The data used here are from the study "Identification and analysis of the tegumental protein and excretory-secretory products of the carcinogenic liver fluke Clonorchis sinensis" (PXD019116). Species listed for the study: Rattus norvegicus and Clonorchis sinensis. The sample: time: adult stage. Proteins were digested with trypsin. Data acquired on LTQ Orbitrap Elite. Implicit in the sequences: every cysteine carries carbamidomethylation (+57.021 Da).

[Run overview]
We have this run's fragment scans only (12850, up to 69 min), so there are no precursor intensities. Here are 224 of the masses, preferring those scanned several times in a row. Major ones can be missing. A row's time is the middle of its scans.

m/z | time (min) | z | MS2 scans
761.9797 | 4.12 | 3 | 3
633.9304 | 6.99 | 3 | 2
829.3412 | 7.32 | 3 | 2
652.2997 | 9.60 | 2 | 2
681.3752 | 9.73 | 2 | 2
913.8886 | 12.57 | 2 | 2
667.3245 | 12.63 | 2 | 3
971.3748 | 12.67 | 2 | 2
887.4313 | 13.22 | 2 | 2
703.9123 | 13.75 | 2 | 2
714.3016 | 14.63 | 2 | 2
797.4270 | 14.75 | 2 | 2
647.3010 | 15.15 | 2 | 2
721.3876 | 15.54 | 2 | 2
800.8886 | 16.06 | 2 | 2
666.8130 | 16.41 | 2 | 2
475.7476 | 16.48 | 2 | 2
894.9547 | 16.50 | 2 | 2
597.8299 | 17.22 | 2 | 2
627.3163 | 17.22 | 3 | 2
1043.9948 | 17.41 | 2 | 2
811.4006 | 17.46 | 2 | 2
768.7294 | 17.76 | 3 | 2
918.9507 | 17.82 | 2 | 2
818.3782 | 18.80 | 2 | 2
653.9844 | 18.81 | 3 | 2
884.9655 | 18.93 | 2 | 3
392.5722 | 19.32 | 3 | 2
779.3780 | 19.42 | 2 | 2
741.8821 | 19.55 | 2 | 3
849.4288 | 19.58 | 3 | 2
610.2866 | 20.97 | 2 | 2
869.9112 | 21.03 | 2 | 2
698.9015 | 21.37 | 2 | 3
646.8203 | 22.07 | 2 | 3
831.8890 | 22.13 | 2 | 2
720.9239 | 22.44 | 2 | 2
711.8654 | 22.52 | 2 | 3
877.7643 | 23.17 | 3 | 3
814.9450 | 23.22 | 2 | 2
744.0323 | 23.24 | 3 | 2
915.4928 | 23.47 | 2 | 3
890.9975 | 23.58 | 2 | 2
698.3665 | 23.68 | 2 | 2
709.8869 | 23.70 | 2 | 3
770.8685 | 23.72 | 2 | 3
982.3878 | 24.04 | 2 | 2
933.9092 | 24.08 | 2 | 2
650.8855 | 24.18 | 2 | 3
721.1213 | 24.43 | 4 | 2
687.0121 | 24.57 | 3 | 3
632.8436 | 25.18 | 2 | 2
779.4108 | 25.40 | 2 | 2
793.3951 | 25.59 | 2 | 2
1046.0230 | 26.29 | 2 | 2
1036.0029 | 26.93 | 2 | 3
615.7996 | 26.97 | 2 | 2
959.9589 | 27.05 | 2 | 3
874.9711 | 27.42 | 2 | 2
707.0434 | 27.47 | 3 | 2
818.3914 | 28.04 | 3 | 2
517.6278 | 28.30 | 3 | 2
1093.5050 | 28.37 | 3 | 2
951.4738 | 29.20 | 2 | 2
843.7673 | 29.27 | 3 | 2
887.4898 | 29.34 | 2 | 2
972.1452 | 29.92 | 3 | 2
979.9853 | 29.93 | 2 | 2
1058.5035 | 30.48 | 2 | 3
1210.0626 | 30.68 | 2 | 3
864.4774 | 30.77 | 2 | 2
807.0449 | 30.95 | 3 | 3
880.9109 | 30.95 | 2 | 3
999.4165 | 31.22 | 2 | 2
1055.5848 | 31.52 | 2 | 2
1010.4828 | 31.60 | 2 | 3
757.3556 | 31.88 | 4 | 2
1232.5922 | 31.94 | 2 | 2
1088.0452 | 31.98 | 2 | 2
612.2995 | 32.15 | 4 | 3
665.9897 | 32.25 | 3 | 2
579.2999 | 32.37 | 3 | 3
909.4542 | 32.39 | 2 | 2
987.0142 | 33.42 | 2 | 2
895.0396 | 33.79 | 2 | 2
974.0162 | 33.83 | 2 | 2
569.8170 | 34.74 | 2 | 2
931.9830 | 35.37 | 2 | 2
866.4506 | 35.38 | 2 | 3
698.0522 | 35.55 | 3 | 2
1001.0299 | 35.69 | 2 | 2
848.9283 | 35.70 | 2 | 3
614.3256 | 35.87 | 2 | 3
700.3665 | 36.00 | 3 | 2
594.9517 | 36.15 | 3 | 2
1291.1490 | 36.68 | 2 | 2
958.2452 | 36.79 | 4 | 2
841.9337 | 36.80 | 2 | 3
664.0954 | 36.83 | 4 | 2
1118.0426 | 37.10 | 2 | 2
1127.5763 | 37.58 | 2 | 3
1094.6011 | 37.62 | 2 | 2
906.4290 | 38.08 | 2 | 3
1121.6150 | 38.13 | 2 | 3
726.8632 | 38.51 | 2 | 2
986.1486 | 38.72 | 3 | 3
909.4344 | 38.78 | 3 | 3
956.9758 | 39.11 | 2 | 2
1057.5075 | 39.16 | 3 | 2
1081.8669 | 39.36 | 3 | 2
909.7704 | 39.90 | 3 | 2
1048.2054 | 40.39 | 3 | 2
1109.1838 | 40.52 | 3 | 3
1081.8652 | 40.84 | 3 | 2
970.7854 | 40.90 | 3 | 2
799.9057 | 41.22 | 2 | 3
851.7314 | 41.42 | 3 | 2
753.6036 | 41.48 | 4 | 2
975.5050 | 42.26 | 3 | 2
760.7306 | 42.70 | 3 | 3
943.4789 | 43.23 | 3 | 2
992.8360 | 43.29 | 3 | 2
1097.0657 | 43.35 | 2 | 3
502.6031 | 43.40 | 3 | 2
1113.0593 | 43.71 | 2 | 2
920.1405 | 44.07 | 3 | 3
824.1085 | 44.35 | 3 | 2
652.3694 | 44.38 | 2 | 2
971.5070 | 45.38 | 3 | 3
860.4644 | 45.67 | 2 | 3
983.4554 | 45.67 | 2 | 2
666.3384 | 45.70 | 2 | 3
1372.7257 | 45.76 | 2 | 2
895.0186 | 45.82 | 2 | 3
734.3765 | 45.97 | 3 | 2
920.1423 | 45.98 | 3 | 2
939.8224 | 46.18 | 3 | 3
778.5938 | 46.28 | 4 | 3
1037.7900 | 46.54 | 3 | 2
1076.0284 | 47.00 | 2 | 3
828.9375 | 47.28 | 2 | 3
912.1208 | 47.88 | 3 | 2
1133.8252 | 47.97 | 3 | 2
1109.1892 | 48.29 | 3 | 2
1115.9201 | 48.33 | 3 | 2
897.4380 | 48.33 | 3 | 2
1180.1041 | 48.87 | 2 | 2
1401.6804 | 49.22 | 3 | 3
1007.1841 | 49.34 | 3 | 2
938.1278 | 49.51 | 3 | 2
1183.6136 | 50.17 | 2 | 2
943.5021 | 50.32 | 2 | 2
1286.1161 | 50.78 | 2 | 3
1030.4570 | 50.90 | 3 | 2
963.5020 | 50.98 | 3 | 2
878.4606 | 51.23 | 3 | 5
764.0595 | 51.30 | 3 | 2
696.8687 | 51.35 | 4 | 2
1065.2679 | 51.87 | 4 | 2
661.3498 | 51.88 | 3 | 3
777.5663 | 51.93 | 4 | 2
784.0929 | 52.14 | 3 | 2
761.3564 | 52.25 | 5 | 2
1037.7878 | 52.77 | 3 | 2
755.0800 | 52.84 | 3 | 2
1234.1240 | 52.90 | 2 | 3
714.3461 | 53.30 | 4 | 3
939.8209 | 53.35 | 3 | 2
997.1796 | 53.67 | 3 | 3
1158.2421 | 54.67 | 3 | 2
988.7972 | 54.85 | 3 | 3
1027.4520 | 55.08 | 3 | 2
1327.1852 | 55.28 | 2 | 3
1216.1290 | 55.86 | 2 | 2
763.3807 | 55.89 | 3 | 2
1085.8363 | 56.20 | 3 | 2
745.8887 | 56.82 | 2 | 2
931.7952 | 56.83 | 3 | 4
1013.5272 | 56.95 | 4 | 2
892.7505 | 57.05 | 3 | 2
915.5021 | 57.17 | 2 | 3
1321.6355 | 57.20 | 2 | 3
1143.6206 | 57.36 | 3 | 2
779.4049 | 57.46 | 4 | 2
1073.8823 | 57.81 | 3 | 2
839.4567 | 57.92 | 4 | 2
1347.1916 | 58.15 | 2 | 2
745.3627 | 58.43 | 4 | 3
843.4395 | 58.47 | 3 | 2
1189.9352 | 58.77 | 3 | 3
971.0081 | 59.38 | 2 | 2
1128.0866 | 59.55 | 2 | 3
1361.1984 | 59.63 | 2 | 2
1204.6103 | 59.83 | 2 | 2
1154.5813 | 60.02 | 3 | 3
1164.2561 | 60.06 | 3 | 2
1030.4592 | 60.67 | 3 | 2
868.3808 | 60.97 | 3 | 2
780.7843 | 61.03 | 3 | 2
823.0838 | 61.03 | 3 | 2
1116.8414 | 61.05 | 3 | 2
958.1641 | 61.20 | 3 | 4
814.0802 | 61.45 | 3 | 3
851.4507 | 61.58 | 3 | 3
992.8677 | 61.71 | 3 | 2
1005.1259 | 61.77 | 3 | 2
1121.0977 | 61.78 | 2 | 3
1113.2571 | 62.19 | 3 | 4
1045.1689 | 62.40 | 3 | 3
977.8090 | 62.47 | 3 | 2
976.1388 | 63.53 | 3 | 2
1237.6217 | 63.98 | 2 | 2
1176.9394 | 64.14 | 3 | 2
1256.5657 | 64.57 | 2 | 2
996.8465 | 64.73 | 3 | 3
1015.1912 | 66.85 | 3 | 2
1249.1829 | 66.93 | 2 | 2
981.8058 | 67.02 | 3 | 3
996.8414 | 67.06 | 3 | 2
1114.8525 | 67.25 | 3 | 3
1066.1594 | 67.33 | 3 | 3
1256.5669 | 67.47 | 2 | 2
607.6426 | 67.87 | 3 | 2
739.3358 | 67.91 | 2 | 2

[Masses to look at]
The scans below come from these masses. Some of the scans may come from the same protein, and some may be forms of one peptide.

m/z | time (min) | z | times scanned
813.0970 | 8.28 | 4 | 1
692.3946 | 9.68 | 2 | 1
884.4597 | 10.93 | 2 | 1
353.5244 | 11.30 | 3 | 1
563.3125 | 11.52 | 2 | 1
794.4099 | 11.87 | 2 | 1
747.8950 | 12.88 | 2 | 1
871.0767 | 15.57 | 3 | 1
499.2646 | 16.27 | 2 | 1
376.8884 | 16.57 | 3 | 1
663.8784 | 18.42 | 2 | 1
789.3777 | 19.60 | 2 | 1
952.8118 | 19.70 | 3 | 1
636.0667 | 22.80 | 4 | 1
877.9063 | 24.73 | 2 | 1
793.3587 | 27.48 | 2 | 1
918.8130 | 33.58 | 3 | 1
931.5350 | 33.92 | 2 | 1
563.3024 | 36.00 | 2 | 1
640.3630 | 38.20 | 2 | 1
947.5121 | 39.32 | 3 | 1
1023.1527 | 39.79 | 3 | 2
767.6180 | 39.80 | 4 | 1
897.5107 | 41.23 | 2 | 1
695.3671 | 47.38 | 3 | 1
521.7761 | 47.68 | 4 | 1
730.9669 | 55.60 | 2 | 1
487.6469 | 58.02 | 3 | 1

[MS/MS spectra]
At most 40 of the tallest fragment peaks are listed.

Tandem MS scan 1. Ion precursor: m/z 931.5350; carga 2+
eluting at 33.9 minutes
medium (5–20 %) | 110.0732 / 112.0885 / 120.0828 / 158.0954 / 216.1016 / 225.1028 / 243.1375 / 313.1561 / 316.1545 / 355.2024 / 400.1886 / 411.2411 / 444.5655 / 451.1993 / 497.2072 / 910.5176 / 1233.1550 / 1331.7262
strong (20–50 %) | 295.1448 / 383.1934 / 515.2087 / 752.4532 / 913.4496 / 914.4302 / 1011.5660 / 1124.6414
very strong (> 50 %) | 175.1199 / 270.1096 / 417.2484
Marked peaks: 112.0885 -> imm R-NH3 | 158.0954 -> y(1)-NH3 | 175.1199 -> y(1) | 243.1375 -> b(2) | 270.1096 -> PGD internal | 383.1934 -> PGDL internal | 411.2411 -> y(4)-NH3 | 752.4532 -> y(8) | 910.5176 -> y(10) | 1011.5660 -> y(11) | 1124.6414 -> y(12)
Best hit: LEPGDLILTGTPAGVGPVR 0.90

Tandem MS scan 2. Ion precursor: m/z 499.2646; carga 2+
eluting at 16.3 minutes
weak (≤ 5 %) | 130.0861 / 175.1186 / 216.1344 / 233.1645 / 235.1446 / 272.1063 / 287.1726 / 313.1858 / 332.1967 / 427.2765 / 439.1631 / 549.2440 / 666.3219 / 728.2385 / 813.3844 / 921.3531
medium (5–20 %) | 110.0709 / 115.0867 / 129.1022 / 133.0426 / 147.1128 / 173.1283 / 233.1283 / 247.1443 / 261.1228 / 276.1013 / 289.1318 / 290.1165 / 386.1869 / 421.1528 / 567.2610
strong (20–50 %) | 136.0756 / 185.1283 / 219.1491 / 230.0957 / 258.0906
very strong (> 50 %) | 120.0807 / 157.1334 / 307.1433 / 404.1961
Marked peaks: 120.0807 -> imm F | 129.1022 -> y(1)-H2O | 130.0861 -> y(1)-NH3 | 133.0426 -> imm C(cam) | 136.0756 -> imm Y | 147.1128 -> y(1) | 157.1334 -> a(2) | 185.1283 -> b(2) | 219.1491 -> FV-CO internal | 230.0957 -> PC-CO internal | 233.1283 -> YP-CO internal | 247.1443 -> FV internal | 258.0906 -> PC internal | 261.1228 -> YP internal | 289.1318 -> y(2)-H2O | 290.1165 -> y(2)-NH3 | 307.1433 -> y(2) | 332.1967 -> b(3) | 386.1869 -> y(3)-H2O | 404.1961 -> y(3) | 421.1528 -> YPC internal | 567.2610 -> y(4) | 666.3219 -> y(5)
Best hit: AIFVYPCK 0.99

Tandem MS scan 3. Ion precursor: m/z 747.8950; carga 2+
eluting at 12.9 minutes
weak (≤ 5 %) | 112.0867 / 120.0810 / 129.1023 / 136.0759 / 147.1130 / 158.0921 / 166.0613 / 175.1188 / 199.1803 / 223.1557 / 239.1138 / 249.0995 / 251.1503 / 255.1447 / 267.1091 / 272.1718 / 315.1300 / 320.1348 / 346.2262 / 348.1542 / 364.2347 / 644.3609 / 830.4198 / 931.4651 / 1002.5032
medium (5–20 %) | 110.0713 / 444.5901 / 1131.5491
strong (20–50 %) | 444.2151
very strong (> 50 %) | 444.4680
Marked peaks: 110.0713 -> imm H | 112.0867 -> imm R-NH3 | 158.0921 -> y(1)-NH3 | 175.1188 -> y(1) | 199.1803 -> a(2) | 255.1447 -> y(2)-NH3 | 272.1718 -> y(2) | 315.1300 -> GEQ internal | 346.2262 -> b(3)-H2O | 364.2347 -> b(3) | 644.3609 -> y(5) | 830.4198 -> y(7) | 931.4651 -> y(8) | 1002.5032 -> y(9) | 1131.5491 -> y(10)
Best hit: LLHEATGEQLMPR 0.99

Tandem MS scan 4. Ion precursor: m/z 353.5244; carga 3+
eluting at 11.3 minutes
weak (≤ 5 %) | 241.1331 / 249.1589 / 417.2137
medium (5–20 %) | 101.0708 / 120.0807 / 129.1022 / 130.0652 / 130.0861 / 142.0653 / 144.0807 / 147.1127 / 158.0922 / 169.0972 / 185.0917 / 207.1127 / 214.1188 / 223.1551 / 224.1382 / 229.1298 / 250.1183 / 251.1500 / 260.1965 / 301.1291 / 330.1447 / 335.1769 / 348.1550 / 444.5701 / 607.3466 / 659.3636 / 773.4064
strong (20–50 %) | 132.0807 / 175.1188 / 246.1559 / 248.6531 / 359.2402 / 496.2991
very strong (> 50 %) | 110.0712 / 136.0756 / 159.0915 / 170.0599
Marked peaks: 110.0712 -> imm H | 136.0756 -> imm Y | 158.0922 -> y(1)-NH3 | 159.0915 -> imm W | 175.1188 -> y(1) | 214.1188 -> VN internal | 223.1551 -> HL-CO internal | 229.1298 -> y(2)-NH3 | 246.1559 -> y(2) | 248.6531 -> y(4) 2+ | 251.1500 -> HL internal | 301.1291 -> YH internal | 359.2402 -> y(3) | 496.2991 -> y(4) | 659.3636 -> y(5) | 773.4064 -> y(6)
Best hit: WVNYHLAR 0.99

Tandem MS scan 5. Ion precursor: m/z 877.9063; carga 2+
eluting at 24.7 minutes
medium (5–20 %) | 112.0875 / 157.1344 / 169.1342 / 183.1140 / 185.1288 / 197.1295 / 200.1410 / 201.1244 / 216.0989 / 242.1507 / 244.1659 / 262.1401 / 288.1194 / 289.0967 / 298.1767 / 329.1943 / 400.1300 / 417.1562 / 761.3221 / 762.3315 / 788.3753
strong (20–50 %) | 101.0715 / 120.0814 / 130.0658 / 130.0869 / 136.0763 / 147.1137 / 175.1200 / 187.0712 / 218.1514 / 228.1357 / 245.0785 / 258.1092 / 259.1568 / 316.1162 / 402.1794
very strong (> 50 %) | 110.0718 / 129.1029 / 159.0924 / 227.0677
Marked peaks: none made
Best hit: no reliable match

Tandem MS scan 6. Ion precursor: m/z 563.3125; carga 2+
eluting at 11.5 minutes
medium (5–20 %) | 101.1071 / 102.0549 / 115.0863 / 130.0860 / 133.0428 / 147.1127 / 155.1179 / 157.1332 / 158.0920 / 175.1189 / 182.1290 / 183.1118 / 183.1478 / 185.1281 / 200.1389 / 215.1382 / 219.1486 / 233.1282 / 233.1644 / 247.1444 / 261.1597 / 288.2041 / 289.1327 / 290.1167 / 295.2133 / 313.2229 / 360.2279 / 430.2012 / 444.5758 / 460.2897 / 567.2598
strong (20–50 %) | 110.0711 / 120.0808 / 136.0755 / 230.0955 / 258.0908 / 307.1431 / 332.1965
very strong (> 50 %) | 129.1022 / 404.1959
Relative to scan 2, the neutral mass is about 128.10 Da heavier. Recurring here: that scan's y(1), y(2), y(3) and y(4). Shifted by that mass: that scan's b(2) to 313.2229 (b(3) here), b(3) to 460.2897 (b(4) here).
Marked peaks: 101.1071 -> a(1) | 120.0808 -> imm F | 129.1022 -> y(1)-H2O | 130.0860 -> y(1)-NH3 | 133.0428 -> imm C(cam) | 136.0755 -> imm Y | 147.1127 -> y(1) | 157.1332 -> AI-CO internal | 182.1290 -> b(2)-H2O | 183.1118 -> b(2)-NH3 | 185.1281 -> AI internal | 200.1389 -> b(2) | 219.1486 -> FV-CO internal | 230.0955 -> PC-CO internal | 233.1644 -> IF-CO internal | 247.1444 -> FV internal | 258.0908 -> PC internal | 261.1597 -> IF internal | 289.1327 -> y(2)-H2O | 290.1167 -> y(2)-NH3 | 295.2133 -> b(3)-H2O | 307.1431 -> y(2) | 313.2229 -> b(3) | 332.1965 -> AIF internal | 360.2279 -> IFV internal | 404.1959 -> y(3) | 460.2897 -> b(4) | 567.2598 -> y(4)
Best hit: KAIFVYPCK 0.99

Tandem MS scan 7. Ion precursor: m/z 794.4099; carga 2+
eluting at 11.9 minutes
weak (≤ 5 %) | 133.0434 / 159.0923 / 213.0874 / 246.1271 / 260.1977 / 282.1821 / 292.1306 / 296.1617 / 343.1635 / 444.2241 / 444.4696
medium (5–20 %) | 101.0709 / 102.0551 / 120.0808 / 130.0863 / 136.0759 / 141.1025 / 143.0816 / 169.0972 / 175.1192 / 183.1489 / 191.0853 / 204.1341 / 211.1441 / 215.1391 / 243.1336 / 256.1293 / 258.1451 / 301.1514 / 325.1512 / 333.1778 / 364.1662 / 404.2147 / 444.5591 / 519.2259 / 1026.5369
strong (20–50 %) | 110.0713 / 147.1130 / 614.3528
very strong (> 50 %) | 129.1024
Marked peaks: 102.0551 -> imm E | 129.1024 -> y(1)-H2O | 130.0863 -> y(1)-NH3 | 147.1130 -> y(1) | 191.0853 -> a(2) | 256.1293 -> PAS internal | 258.1451 -> y(2)-H2O | 282.1821 -> PLA internal | 301.1514 -> KGD internal | 333.1778 -> y(3) | 343.1635 -> PASS internal | 404.2147 -> y(4) | 519.2259 -> b(5) | 614.3528 -> y(6)
Best hit: SMKGDPASSIPLAGEK 0.90

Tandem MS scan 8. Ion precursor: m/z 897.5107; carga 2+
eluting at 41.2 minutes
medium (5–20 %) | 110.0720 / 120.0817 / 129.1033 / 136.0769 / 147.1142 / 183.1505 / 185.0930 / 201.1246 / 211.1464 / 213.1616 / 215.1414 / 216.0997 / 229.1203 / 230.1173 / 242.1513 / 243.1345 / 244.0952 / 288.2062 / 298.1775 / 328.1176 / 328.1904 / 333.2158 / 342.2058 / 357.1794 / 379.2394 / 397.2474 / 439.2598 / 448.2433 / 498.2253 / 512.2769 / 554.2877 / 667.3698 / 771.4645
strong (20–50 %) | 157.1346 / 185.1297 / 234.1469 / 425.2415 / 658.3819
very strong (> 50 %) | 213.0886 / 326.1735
Marked peaks: 129.1033 -> y(1)-H2O | 147.1142 -> y(1) | 157.1346 -> a(2) | 185.1297 -> b(2) | 234.1469 -> y(2) | 242.1513 -> b(3) | 244.0952 -> AGD internal | 326.1735 -> PDL internal | 328.1176 -> DPD internal | 328.1904 -> DLV internal | 333.2158 -> y(3) | 342.2058 -> LVE internal | 357.1794 -> b(4) | 425.2415 -> PDLV internal | 439.2598 -> LPID internal | 448.2433 -> y(4) | 512.2769 -> PIDVS internal | 554.2877 -> PDLVE internal | 658.3819 -> y(6) | 667.3698 -> PDLVEI internal | 771.4645 -> y(7)
Best hit: LAGDPDLVEILPIDVSK 0.99

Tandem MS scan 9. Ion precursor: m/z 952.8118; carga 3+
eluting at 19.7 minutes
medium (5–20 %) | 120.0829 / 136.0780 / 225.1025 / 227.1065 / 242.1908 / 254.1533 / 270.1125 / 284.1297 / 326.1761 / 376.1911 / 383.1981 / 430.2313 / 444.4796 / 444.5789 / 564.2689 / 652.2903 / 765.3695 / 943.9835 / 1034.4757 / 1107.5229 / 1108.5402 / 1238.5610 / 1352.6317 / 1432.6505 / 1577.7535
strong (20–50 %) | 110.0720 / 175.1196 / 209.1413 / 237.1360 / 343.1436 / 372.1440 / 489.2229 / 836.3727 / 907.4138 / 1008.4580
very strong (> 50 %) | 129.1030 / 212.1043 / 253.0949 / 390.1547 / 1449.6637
Marked peaks: none made
Best hit: unassigned

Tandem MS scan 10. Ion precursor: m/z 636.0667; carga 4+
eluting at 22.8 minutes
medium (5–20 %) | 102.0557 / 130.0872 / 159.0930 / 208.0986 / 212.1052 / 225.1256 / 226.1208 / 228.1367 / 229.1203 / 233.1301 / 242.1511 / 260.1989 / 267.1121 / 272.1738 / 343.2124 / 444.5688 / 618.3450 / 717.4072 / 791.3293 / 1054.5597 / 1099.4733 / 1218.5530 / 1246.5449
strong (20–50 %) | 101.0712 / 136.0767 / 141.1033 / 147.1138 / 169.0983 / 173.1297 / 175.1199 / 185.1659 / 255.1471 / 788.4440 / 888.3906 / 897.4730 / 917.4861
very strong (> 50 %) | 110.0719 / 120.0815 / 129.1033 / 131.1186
Marked peaks: 101.0712 -> imm Q | 102.0557 -> imm E | 110.0719 -> imm H | 120.0815 -> imm F | 141.1033 -> PA-CO internal | 169.0983 -> PA internal | 175.1199 -> y(1) | 212.1052 -> PN internal | 225.1256 -> b(2)-NH3 | 226.1208 -> QP internal | 242.1511 -> b(2) | 255.1471 -> y(2)-NH3 | 267.1121 -> HE internal | 272.1738 -> y(2) | 343.2124 -> y(3) | 618.3450 -> y(5) | 717.4072 -> y(6) | 788.4440 -> y(7) | 917.4861 -> y(8) | 1054.5597 -> y(9)
Best hit: IQPAEGDRFDPNFHEAVFQAPR 0.90

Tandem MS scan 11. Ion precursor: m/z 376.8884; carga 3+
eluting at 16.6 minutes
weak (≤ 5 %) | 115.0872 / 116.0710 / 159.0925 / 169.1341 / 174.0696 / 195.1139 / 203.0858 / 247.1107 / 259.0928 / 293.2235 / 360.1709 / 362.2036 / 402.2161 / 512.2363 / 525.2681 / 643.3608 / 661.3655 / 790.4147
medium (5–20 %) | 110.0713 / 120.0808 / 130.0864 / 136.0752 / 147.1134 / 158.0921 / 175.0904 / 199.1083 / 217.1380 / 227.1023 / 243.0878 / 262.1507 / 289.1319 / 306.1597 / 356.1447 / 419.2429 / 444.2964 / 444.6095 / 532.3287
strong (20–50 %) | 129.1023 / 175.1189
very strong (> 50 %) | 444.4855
Marked peaks: 158.0921 -> y(1)-NH3 | 175.1189 -> y(1) | 289.1319 -> y(2)-NH3 | 306.1597 -> y(2) | 356.1447 -> PEE internal | 402.2161 -> y(3)-NH3 | 419.2429 -> y(3) | 532.3287 -> y(4) | 643.3608 -> y(5)-H2O | 661.3655 -> y(5) | 790.4147 -> y(6)
Best hit: LKPEELLMR 0.99

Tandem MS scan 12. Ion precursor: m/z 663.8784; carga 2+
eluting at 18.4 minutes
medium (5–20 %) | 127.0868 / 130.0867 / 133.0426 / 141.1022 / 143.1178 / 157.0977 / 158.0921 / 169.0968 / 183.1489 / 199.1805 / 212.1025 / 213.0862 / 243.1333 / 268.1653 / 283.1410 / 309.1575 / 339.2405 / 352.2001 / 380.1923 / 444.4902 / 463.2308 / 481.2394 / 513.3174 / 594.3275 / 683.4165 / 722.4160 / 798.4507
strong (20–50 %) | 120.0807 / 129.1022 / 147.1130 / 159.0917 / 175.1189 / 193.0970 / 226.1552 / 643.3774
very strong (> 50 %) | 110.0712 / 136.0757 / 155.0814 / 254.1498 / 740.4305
Marked peaks: 129.1022 -> y(1)-H2O | 130.0867 -> y(1)-NH3 | 136.0757 -> imm Y | 147.1130 -> y(1) | 193.0970 -> a(2) | 254.1498 -> PGV internal | 283.1410 -> PNA internal | 309.1575 -> PPN internal | 380.1923 -> PPNA internal | 481.2394 -> PPNAT internal | 594.3275 -> PPNATL internal | 643.3774 -> y(6) | 722.4160 -> y(7)-H2O | 740.4305 -> y(7)
Best hit: GYPGVIPPNATLK 0.90

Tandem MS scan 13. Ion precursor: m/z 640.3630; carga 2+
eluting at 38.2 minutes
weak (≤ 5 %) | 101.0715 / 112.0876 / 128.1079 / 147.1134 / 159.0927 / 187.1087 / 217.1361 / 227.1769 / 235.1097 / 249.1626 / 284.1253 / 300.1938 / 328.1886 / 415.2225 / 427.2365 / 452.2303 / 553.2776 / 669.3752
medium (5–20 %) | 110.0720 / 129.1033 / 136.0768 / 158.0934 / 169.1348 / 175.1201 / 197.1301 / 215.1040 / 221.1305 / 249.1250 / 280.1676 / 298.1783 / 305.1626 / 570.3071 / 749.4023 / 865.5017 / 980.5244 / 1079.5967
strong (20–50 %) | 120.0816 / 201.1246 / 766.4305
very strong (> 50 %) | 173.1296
Marked peaks: 112.0876 -> imm R-NH3 | 120.0816 -> imm F | 158.0934 -> y(1)-NH3 | 169.1348 -> VP-CO internal | 173.1296 -> a(2) | 175.1201 -> y(1) | 187.1087 -> VD-CO internal | 197.1301 -> VP internal | 201.1246 -> b(2) | 215.1040 -> VD internal | 221.1305 -> TF-CO internal | 249.1250 -> TF internal | 280.1676 -> PVT-H2O internal | 298.1783 -> PVT internal | 300.1938 -> b(3) | 305.1626 -> y(2)-NH3 | 328.1886 -> IVD internal | 415.2225 -> b(4) | 452.2303 -> y(3)-NH3 | 553.2776 -> y(4)-NH3 | 570.3071 -> y(4) | 669.3752 -> y(5) | 749.4023 -> y(6)-NH3 | 766.4305 -> y(6) | 865.5017 -> y(7) | 980.5244 -> y(8) | 1079.5967 -> y(9)
Best hit: SIVDVPVTFFR 0.99

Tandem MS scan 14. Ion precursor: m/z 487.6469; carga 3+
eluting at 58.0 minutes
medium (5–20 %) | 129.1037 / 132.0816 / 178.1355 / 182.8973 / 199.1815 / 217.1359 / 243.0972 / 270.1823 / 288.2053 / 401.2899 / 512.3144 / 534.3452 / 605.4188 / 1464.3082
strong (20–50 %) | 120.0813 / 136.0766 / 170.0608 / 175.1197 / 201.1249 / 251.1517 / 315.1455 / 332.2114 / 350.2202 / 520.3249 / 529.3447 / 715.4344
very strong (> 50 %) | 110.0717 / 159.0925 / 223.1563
Marked peaks: 110.0717 -> imm H | 159.0925 -> imm W | 175.1197 -> y(1) | 223.1563 -> a(2) | 251.1517 -> b(2) | 270.1823 -> VLG internal | 288.2053 -> y(2) | 315.1455 -> WQ internal | 332.2114 -> b(3)-H2O | 350.2202 -> b(3) | 401.2899 -> y(3) | 512.3144 -> y(4)-NH3 | 520.3249 -> b(5) | 529.3447 -> y(4) | 715.4344 -> y(5)
Best hit: HIVLGLIWQLIR 0.99

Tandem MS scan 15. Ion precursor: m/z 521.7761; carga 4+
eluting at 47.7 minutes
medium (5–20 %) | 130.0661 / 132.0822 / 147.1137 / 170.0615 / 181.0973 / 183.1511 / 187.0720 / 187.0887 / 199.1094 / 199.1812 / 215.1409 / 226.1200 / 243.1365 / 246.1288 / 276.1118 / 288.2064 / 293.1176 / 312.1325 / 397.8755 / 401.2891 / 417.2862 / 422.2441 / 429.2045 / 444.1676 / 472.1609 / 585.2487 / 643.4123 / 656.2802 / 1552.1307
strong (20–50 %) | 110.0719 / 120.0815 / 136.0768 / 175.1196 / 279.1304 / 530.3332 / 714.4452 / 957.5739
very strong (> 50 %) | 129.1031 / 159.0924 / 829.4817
Marked peaks: 110.0719 -> imm H | 159.0924 -> imm W | 175.1196 -> y(1) | 187.0720 -> DA internal | 215.1409 -> LE-CO internal | 243.1365 -> LE internal | 288.2064 -> y(2) | 312.1325 -> b(3) | 401.2891 -> y(3) | 444.1676 -> a(4) | 472.1609 -> b(4) | 530.3332 -> y(4) | 585.2487 -> b(5) | 643.4123 -> y(5) | 656.2802 -> b(6) | 714.4452 -> y(6) | 829.4817 -> y(7) | 957.5739 -> y(8)
Best hit: SSHCLAWGDIKDALELLR 0.99

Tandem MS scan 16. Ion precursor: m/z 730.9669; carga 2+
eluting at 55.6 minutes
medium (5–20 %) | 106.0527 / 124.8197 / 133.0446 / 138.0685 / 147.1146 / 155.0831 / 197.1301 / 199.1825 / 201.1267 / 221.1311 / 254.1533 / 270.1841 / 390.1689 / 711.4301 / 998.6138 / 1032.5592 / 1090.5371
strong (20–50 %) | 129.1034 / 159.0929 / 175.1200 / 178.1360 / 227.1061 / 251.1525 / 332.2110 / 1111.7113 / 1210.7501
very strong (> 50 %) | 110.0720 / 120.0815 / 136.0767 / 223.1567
Marked peaks: 110.0720 -> imm H | 159.0929 -> imm W | 175.1200 -> y(1) | 223.1567 -> a(2) | 251.1525 -> b(2) | 270.1841 -> VLG internal | 332.2110 -> b(3)-H2O | 998.6138 -> y(8) | 1111.7113 -> y(9) | 1210.7501 -> y(10)
Best hit: HIVLGLIWQLIR 0.90

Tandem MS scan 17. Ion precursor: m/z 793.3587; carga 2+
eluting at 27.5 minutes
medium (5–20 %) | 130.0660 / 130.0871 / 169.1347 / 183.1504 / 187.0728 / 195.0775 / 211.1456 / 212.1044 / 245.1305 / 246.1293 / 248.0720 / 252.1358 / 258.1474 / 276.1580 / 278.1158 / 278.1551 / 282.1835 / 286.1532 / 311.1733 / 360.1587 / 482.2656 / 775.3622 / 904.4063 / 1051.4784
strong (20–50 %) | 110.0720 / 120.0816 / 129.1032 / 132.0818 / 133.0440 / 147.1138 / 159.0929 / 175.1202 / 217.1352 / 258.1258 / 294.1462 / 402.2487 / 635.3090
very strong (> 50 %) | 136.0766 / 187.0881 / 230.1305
Marked peaks: 120.0816 -> imm F | 136.0766 -> imm Y | 159.0929 -> imm W | 175.1202 -> y(1) | 230.1305 -> a(2) | 258.1258 -> b(2) | 278.1158 -> YN internal | 286.1532 -> y(2)-NH3 | 402.2487 -> y(3) | 775.3622 -> y(6) | 904.4063 -> y(7) | 1051.4784 -> y(8)
Best hit: AWYNFEEEDVQR 0.99

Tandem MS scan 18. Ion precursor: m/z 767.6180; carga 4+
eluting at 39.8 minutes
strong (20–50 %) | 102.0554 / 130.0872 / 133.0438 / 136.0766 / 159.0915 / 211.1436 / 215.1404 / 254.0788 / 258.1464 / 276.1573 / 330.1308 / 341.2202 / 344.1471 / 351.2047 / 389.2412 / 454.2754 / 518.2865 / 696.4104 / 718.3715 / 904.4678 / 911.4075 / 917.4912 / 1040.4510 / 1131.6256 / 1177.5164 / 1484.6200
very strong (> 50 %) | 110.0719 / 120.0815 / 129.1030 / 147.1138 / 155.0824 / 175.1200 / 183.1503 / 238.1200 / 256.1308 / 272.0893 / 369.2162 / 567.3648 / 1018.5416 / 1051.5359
Marked peaks: 102.0554 -> imm E | 110.0719 -> imm H | 120.0815 -> imm F | 133.0438 -> imm C(cam) | 136.0766 -> imm Y | 175.1200 -> y(1) | 344.1471 -> LDD internal | 454.2754 -> b(4) | 567.3648 -> b(5) | 696.4104 -> b(6) | 911.4075 -> y(7) | 1040.4510 -> y(8) | 1177.5164 -> y(9) | 1484.6200 -> y(11)
Best hit: RVPTIETCALDDLVCFHEANMQYER 0.90

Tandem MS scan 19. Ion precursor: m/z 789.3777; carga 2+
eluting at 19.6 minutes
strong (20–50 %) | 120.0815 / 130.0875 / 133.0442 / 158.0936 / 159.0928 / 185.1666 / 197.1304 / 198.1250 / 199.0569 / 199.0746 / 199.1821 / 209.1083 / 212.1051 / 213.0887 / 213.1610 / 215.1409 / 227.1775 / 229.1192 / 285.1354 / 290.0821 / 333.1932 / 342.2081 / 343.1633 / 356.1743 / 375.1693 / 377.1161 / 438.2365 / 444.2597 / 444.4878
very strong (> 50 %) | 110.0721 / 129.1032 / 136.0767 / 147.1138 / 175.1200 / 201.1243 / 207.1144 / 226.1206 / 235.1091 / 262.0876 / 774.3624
Marked peaks: 129.1032 -> y(1)-H2O | 130.0875 -> y(1)-NH3 | 133.0442 -> imm C(cam) | 136.0767 -> imm Y | 147.1138 -> y(1) | 201.1243 -> y(2)-NH3 | 207.1144 -> a(2) | 235.1091 -> b(2) | 438.2365 -> y(4)
Best hit: AYLVCSPDYAYGAK 0.60

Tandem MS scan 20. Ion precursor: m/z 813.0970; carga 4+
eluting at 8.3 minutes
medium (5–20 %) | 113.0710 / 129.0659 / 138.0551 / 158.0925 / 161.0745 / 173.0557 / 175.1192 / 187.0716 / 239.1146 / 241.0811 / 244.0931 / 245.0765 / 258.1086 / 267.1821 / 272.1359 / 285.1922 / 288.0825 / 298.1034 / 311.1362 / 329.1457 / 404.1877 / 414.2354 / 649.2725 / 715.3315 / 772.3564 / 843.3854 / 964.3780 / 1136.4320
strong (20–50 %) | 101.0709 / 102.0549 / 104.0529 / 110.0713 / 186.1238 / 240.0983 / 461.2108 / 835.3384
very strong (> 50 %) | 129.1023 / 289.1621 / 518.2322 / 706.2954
Marked peaks: 101.0709 -> imm Q | 102.0549 -> imm E | 104.0529 -> imm M | 129.0659 -> GA internal | 158.0925 -> y(1)-NH3 | 173.0557 -> DG internal | 175.1192 -> y(1) | 186.1238 -> b(2) | 187.0716 -> EG internal | 240.0983 -> EQ-H2O internal | 244.0931 -> QD internal | 245.0765 -> ED internal | 258.1086 -> EQ internal | 267.1821 -> b(3)-H2O | 272.1359 -> y(3)-NH3 | 285.1922 -> b(3) | 288.0825 -> DGD internal | 289.1621 -> y(3) | 311.1362 -> EQA-H2O internal | 329.1457 -> EQA internal | 404.1877 -> y(4) | 414.2354 -> b(4) | 461.2108 -> y(5) | 518.2322 -> y(6) | 649.2725 -> y(7) | 706.2954 -> y(8) | 715.3315 -> b(7) | 835.3384 -> y(9) | 843.3854 -> b(9) | 964.3780 -> y(10) | 1136.4320 -> y(12)
Best hit: GKVEGEDGAGEQKEQAEQQDGDEEGMGGDGGR 0.99

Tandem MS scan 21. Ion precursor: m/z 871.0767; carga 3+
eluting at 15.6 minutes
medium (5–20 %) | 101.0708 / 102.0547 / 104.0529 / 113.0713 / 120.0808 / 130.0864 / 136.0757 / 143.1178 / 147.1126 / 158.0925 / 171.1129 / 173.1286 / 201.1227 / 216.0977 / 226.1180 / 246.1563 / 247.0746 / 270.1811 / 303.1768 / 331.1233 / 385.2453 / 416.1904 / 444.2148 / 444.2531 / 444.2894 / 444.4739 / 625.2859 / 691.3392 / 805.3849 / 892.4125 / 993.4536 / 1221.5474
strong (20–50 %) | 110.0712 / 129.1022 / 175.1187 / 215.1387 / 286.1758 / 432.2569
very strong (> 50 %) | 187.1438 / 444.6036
Marked peaks: 101.0708 -> imm Q | 102.0547 -> imm E | 104.0529 -> imm M | 143.1178 -> AV-CO internal | 158.0925 -> y(1)-NH3 | 171.1129 -> AV internal | 175.1187 -> y(1) | 187.1438 -> a(2) | 215.1387 -> b(2) | 216.0977 -> SQ internal | 246.1563 -> y(2) | 270.1811 -> AVV internal | 286.1758 -> b(3) | 331.1233 -> SQD internal | 385.2453 -> b(4) | 432.2569 -> y(4) | 691.3392 -> y(7) | 805.3849 -> y(8) | 892.4125 -> y(9) | 993.4536 -> y(10) | 1221.5474 -> y(12)
Best hit: TIAVVGMSQDTESANNTSNGSDSVAR 0.90

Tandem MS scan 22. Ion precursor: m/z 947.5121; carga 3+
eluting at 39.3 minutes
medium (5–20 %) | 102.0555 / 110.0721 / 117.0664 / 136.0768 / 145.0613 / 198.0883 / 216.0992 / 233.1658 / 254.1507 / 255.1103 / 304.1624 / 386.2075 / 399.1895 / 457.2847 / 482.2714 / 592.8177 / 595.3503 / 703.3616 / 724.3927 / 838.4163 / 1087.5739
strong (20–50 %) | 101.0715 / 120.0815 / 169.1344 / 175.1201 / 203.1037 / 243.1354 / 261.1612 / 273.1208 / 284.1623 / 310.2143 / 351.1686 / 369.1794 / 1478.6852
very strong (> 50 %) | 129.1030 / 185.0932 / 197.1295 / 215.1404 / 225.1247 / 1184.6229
Marked peaks: 101.0715 -> imm Q | 102.0555 -> a(1) | 120.0815 -> imm F | 129.1030 -> y(1)-H2O | 215.1404 -> a(2) | 225.1247 -> b(2)-H2O | 243.1354 -> b(2) | 255.1103 -> GSQ-H2O internal | 273.1208 -> GSQ internal | 310.2143 -> PVI internal | 369.1794 -> b(4)-H2O | 386.2075 -> LGSQ internal | 399.1895 -> SDPV internal | 457.2847 -> PVIF internal | 592.8177 -> y(11) 2+ | 595.3503 -> PPSSII internal | 703.3616 -> y(6) | 1087.5739 -> y(10) | 1184.6229 -> y(11)
Best hit: ELGSQIESDPVIFLKPPSSIIEQGEK 0.60

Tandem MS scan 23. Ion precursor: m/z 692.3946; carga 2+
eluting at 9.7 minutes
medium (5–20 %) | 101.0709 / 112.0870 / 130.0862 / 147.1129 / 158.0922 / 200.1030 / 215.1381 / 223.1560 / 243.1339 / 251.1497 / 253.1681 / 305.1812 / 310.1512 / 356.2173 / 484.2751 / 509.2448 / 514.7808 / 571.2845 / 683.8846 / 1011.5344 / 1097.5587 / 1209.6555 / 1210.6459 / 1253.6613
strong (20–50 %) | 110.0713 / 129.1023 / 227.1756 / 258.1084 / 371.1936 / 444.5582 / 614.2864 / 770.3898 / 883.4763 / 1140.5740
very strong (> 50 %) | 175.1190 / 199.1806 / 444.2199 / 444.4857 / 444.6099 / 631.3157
Marked peaks: 101.0709 -> imm Q | 112.0870 -> imm R-NH3 | 158.0922 -> y(1)-NH3 | 175.1190 -> y(1) | 199.1806 -> a(2) | 215.1381 -> LE-CO internal | 227.1756 -> b(2) | 243.1339 -> LE internal | 258.1084 -> EQ internal | 356.2173 -> b(3) | 371.1936 -> LEQ internal | 484.2751 -> b(4) | 514.7808 -> y(9) 2+ | 614.2864 -> y(6)-NH3 | 631.3157 -> y(6) | 770.3898 -> y(7)-NH3 | 883.4763 -> y(8)-NH3 | 1011.5344 -> y(9)-NH3 | 1140.5740 -> y(10)-NH3 | 1209.6555 -> b(11) | 1253.6613 -> y(11)-NH3
Best hit: ILEQIRPGSTNR 0.90

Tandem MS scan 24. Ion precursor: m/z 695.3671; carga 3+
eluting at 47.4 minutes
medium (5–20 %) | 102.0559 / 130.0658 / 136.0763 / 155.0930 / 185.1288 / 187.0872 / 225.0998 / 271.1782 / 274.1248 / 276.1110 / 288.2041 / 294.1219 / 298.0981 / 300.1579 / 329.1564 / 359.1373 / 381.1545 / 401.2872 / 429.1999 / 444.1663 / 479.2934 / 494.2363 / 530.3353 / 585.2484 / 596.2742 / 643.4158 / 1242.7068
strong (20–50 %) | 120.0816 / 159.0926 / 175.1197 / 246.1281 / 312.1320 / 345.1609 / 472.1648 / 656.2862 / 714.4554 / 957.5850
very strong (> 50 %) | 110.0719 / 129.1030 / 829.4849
The same neutral mass as scan 15, in a different charge state and at about the same time. Shared peaks include that scan's y(1), y(2), y(3), y(4), y(5), y(6), y(7) and y(8).
Marked peaks: 102.0559 -> imm E | 110.0719 -> imm H | 159.0926 -> imm W | 175.1197 -> y(1) | 185.1288 -> LA internal | 225.0998 -> SH internal | 246.1281 -> CL-CO internal | 271.1782 -> y(2)-NH3 | 274.1248 -> CL internal | 288.2041 -> y(2) | 294.1219 -> b(3)-H2O | 298.0981 -> HC internal | 300.1579 -> DAL internal | 312.1320 -> b(3) | 345.1609 -> CLA internal | 359.1373 -> WGD internal | 401.2872 -> y(3) | 429.1999 -> DALE internal | 444.1663 -> a(4) | 472.1648 -> b(4) | 479.2934 -> y(8) 2+ | 530.3353 -> y(4) | 585.2484 -> b(5) | 643.4158 -> y(5) | 656.2862 -> b(6) | 714.4554 -> y(6) | 829.4849 -> y(7) | 957.5850 -> y(8) | 1242.7068 -> y(11)
Best hit: SSHCLAWGDIKDALELLR 0.99

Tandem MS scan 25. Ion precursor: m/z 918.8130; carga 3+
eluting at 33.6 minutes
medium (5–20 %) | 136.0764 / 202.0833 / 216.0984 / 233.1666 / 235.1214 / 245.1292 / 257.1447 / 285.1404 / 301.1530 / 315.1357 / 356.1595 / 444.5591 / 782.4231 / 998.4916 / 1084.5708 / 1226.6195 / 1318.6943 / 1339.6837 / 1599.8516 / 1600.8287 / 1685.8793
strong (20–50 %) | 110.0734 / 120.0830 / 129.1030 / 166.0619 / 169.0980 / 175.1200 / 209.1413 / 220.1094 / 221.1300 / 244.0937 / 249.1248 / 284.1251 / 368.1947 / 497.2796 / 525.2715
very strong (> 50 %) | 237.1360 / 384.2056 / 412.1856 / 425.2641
Marked peaks: 110.0734 -> imm H | 120.0830 -> imm F | 129.1030 -> y(1)-H2O | 136.0764 -> imm Y | 356.1595 -> b(4)-H2O | 1084.5708 -> y(9) | 1318.6943 -> y(11) | 1685.8793 -> y(15)
Best hit: ATNSAPADQLVPGVNPHFTNLYEGLK via the M+1 peak 0.55 or FPGLETSQTGDSTRFQNIRLTETR 0.05
Another sequence also explains some of the peaks.

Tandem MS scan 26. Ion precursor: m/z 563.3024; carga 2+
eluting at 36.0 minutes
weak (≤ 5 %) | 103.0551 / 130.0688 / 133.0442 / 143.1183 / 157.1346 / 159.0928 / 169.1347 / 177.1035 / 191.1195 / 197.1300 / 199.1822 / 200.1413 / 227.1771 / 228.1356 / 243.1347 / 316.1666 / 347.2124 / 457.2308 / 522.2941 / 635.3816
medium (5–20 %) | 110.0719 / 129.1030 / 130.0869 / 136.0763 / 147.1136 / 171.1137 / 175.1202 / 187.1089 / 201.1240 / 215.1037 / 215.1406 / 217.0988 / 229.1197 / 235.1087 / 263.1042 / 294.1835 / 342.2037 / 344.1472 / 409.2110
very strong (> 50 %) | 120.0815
Marked peaks: 120.0815 -> imm F | 129.1030 -> y(1)-H2O | 130.0869 -> y(1)-NH3 | 147.1136 -> y(1) | 187.1089 -> DV-CO internal | 199.1822 -> LI-CO internal | 201.1240 -> VE-CO internal | 215.1037 -> DV internal | 215.1406 -> EL-CO internal | 227.1771 -> LI internal | 229.1197 -> VE internal | 235.1087 -> a(2) | 243.1347 -> EL internal | 263.1042 -> b(2) | 294.1835 -> y(2) | 342.2037 -> VEL internal | 344.1472 -> DVE internal | 409.2110 -> y(3) | 457.2308 -> DVEL internal | 522.2941 -> y(4) | 635.3816 -> y(5)
Best hit: FDVELIDFK 0.99

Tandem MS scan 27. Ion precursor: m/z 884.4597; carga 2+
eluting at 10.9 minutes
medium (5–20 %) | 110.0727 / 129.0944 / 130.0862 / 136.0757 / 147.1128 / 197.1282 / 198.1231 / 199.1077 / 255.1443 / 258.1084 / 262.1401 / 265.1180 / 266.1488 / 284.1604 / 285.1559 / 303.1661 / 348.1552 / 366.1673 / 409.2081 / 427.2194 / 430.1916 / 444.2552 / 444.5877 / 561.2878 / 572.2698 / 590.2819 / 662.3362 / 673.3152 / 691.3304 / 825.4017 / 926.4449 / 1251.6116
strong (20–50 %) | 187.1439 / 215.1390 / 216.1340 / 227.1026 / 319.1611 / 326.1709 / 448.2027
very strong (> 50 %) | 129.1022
Marked peaks: 129.1022 -> y(1)-H2O | 130.0862 -> y(1)-NH3 | 147.1128 -> y(1) | 262.1401 -> y(2) | 326.1709 -> b(3) | 825.4017 -> b(7) | 926.4449 -> b(8)
Best hit: [Gln->pyro-Glu]-QTLEQEITLIPEQDK 0.55

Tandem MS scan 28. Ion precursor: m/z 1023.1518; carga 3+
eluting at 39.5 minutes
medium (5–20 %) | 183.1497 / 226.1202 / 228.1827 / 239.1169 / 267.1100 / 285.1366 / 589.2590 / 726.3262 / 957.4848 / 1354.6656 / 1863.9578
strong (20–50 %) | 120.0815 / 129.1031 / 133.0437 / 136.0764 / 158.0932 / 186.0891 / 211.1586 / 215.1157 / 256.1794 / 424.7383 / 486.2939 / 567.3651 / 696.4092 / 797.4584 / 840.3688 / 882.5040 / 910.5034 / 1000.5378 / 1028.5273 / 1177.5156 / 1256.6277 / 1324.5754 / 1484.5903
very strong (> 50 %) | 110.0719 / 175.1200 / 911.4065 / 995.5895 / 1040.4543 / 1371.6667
Same neutral mass as scan 18, in a different charge state and at about the same time. Shared peaks include that scan's b(5), b(6), y(1), y(7), y(8), y(9) and y(11).
Marked peaks: 110.0719 -> imm H | 120.0815 -> imm F | 133.0437 -> imm C(cam) | 136.0764 -> imm Y | 158.0932 -> y(1)-NH3 | 175.1200 -> y(1) | 186.0891 -> AN internal | 228.1827 -> a(2) | 239.1169 -> HE-CO internal | 256.1794 -> b(2) | 267.1100 -> HE internal | 285.1366 -> FH internal | 567.3651 -> b(5) | 589.2590 -> y(9) 2+ | 696.4092 -> b(6) | 726.3262 -> y(5) | 797.4584 -> b(7) | 840.3688 -> y(6) | 911.4065 -> y(7) | 957.4848 -> b(8) | 1028.5273 -> b(9) | 1040.4543 -> y(8) | 1177.5156 -> y(9) | 1256.6277 -> b(11) | 1324.5754 -> y(10) | 1371.6667 -> b(12) | 1484.5903 -> y(11)
Best hit: RVPTIETCALDDLVCFHEANMQYER 0.99

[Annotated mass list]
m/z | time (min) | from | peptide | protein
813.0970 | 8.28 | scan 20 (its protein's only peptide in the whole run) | GKVEGEDGAGEQKEQAEQQDGDEEGMGGDGGR | Cs22 antigen protein (T2B3T3) (rests on one peptide)
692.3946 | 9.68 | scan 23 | ILEQIRPGSTNR | Plastin-2 (A0A8T1MQR3)
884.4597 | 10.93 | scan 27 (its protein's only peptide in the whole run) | [Gln->pyro-Glu]-QTLEQEITLIPEQDK (uncertain) | Fam186a, if the peptide is right (rests on one peptide)
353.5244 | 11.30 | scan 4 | WVNYHLAR | Plastin-2 (A0A8T1MQR3)
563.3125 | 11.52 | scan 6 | KAIFVYPCK | Uncharacterized protein (A0A8T1M6R3)
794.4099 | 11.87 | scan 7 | SMKGDPASSIPLAGEK | Uncharacterized protein (A0A8T1M6R3)
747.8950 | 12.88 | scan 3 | LLHEATGEQLMPR | Plastin-2 (A0A8T1MQR3)
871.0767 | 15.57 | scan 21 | TIAVVGMSQDTESANNTSNGSDSVAR | Uncharacterized protein (A0A8T1M6R3)
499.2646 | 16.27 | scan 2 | AIFVYPCK | Uncharacterized protein (A0A8T1M6R3)
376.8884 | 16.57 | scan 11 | LKPEELLMR | Plastin-2 (A0A8T1MQR3)
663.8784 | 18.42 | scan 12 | GYPGVIPPNATLK | peptidylprolyl isomerase (A0A8T1MH97)
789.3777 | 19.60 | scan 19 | AYLVCSPDYAYGAK (uncertain) | peptidylprolyl isomerase (A0A8T1MH97), if the peptide is right
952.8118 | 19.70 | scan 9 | unassigned | -
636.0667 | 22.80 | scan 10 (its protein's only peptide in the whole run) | IQPAEGDRFDPNFHEAVFQAPR | GrpE protein homolog (A0A3R7F7Y5) (rests on one peptide)
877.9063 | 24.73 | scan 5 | unassigned | -
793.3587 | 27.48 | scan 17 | AWYNFEEEDVQR | NADH dehydrogenase [ubiquinone] 1 beta subcomplex subunit 10 (G7YUK3)
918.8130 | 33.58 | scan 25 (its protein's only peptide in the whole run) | ATNSAPADQLVPGVNPHFTNLYEGLK via the M+1 peak (uncertain) | GrpE protein homolog (A0A3R7F7Y5), if the peptide is right (rests on one peptide)
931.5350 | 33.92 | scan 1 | LEPGDLILTGTPAGVGPVR | oxaloacetate tautomerase (A0A8T1MBM2)
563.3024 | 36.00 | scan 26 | FDVELIDFK | peptidylprolyl isomerase (A0A8T1MH97)
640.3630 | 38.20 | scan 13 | SIVDVPVTFFR | NADH dehydrogenase [ubiquinone] 1 beta subcomplex subunit 10 (G7YUK3)
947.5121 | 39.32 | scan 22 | ELGSQIESDPVIFLKPPSSIIEQGEK (uncertain) | oxaloacetate tautomerase (A0A8T1MBM2), if the peptide is right
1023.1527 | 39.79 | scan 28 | RVPTIETCALDDLVCFHEANMQYER | NADH dehydrogenase [ubiquinone] 1 beta subcomplex subunit 10 (G7YUK3)
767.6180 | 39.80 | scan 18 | RVPTIETCALDDLVCFHEANMQYER | NADH dehydrogenase [ubiquinone] 1 beta subcomplex subunit 10 (G7YUK3)
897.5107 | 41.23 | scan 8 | LAGDPDLVEILPIDVSK | Plastin-2 (A0A8T1MQR3)
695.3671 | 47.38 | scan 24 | SSHCLAWGDIKDALELLR | Plastin-2 (A0A8T1MQR3)
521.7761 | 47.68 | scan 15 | SSHCLAWGDIKDALELLR | Plastin-2 (A0A8T1MQR3)
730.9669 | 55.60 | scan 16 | HIVLGLIWQLIR | Plastin-2 (A0A8T1MQR3)
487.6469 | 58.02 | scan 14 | HIVLGLIWQLIR | Plastin-2 (A0A8T1MQR3)

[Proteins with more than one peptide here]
- Scans 2, 6, 7 and 21: 4 peptides of Uncharacterized protein (CSKR_108051, A0A8T1M6R3). These scans cover residues 53-68 and 86-120 of its 130 residues.
- Scans 3, 4, 8, 11, 14, 15, 16, 23 and 24: 7 peptides of Plastin-2 (CSKR_110003, A0A8T1MQR3). These scans cover residues 29-46, 130-146, 221-232, 263-279, 499-511 and 549-560 of its 648 residues.
- Scans 12 and 26: 2 peptides of peptidylprolyl isomerase (CSKR_200709, A0A8T1MH97). These scans cover residues 87-108 of its 108 residues. Scan 19 may belong here too.
- Scans 13, 17, 18 and 28: 3 peptides of NADH dehydrogenase [ubiquinone] 1 beta subcomplex subunit 10 (CLF_111270, G7YUK3). These scans cover residues 66-76, 96-120 and 141-152 of its 247 residues.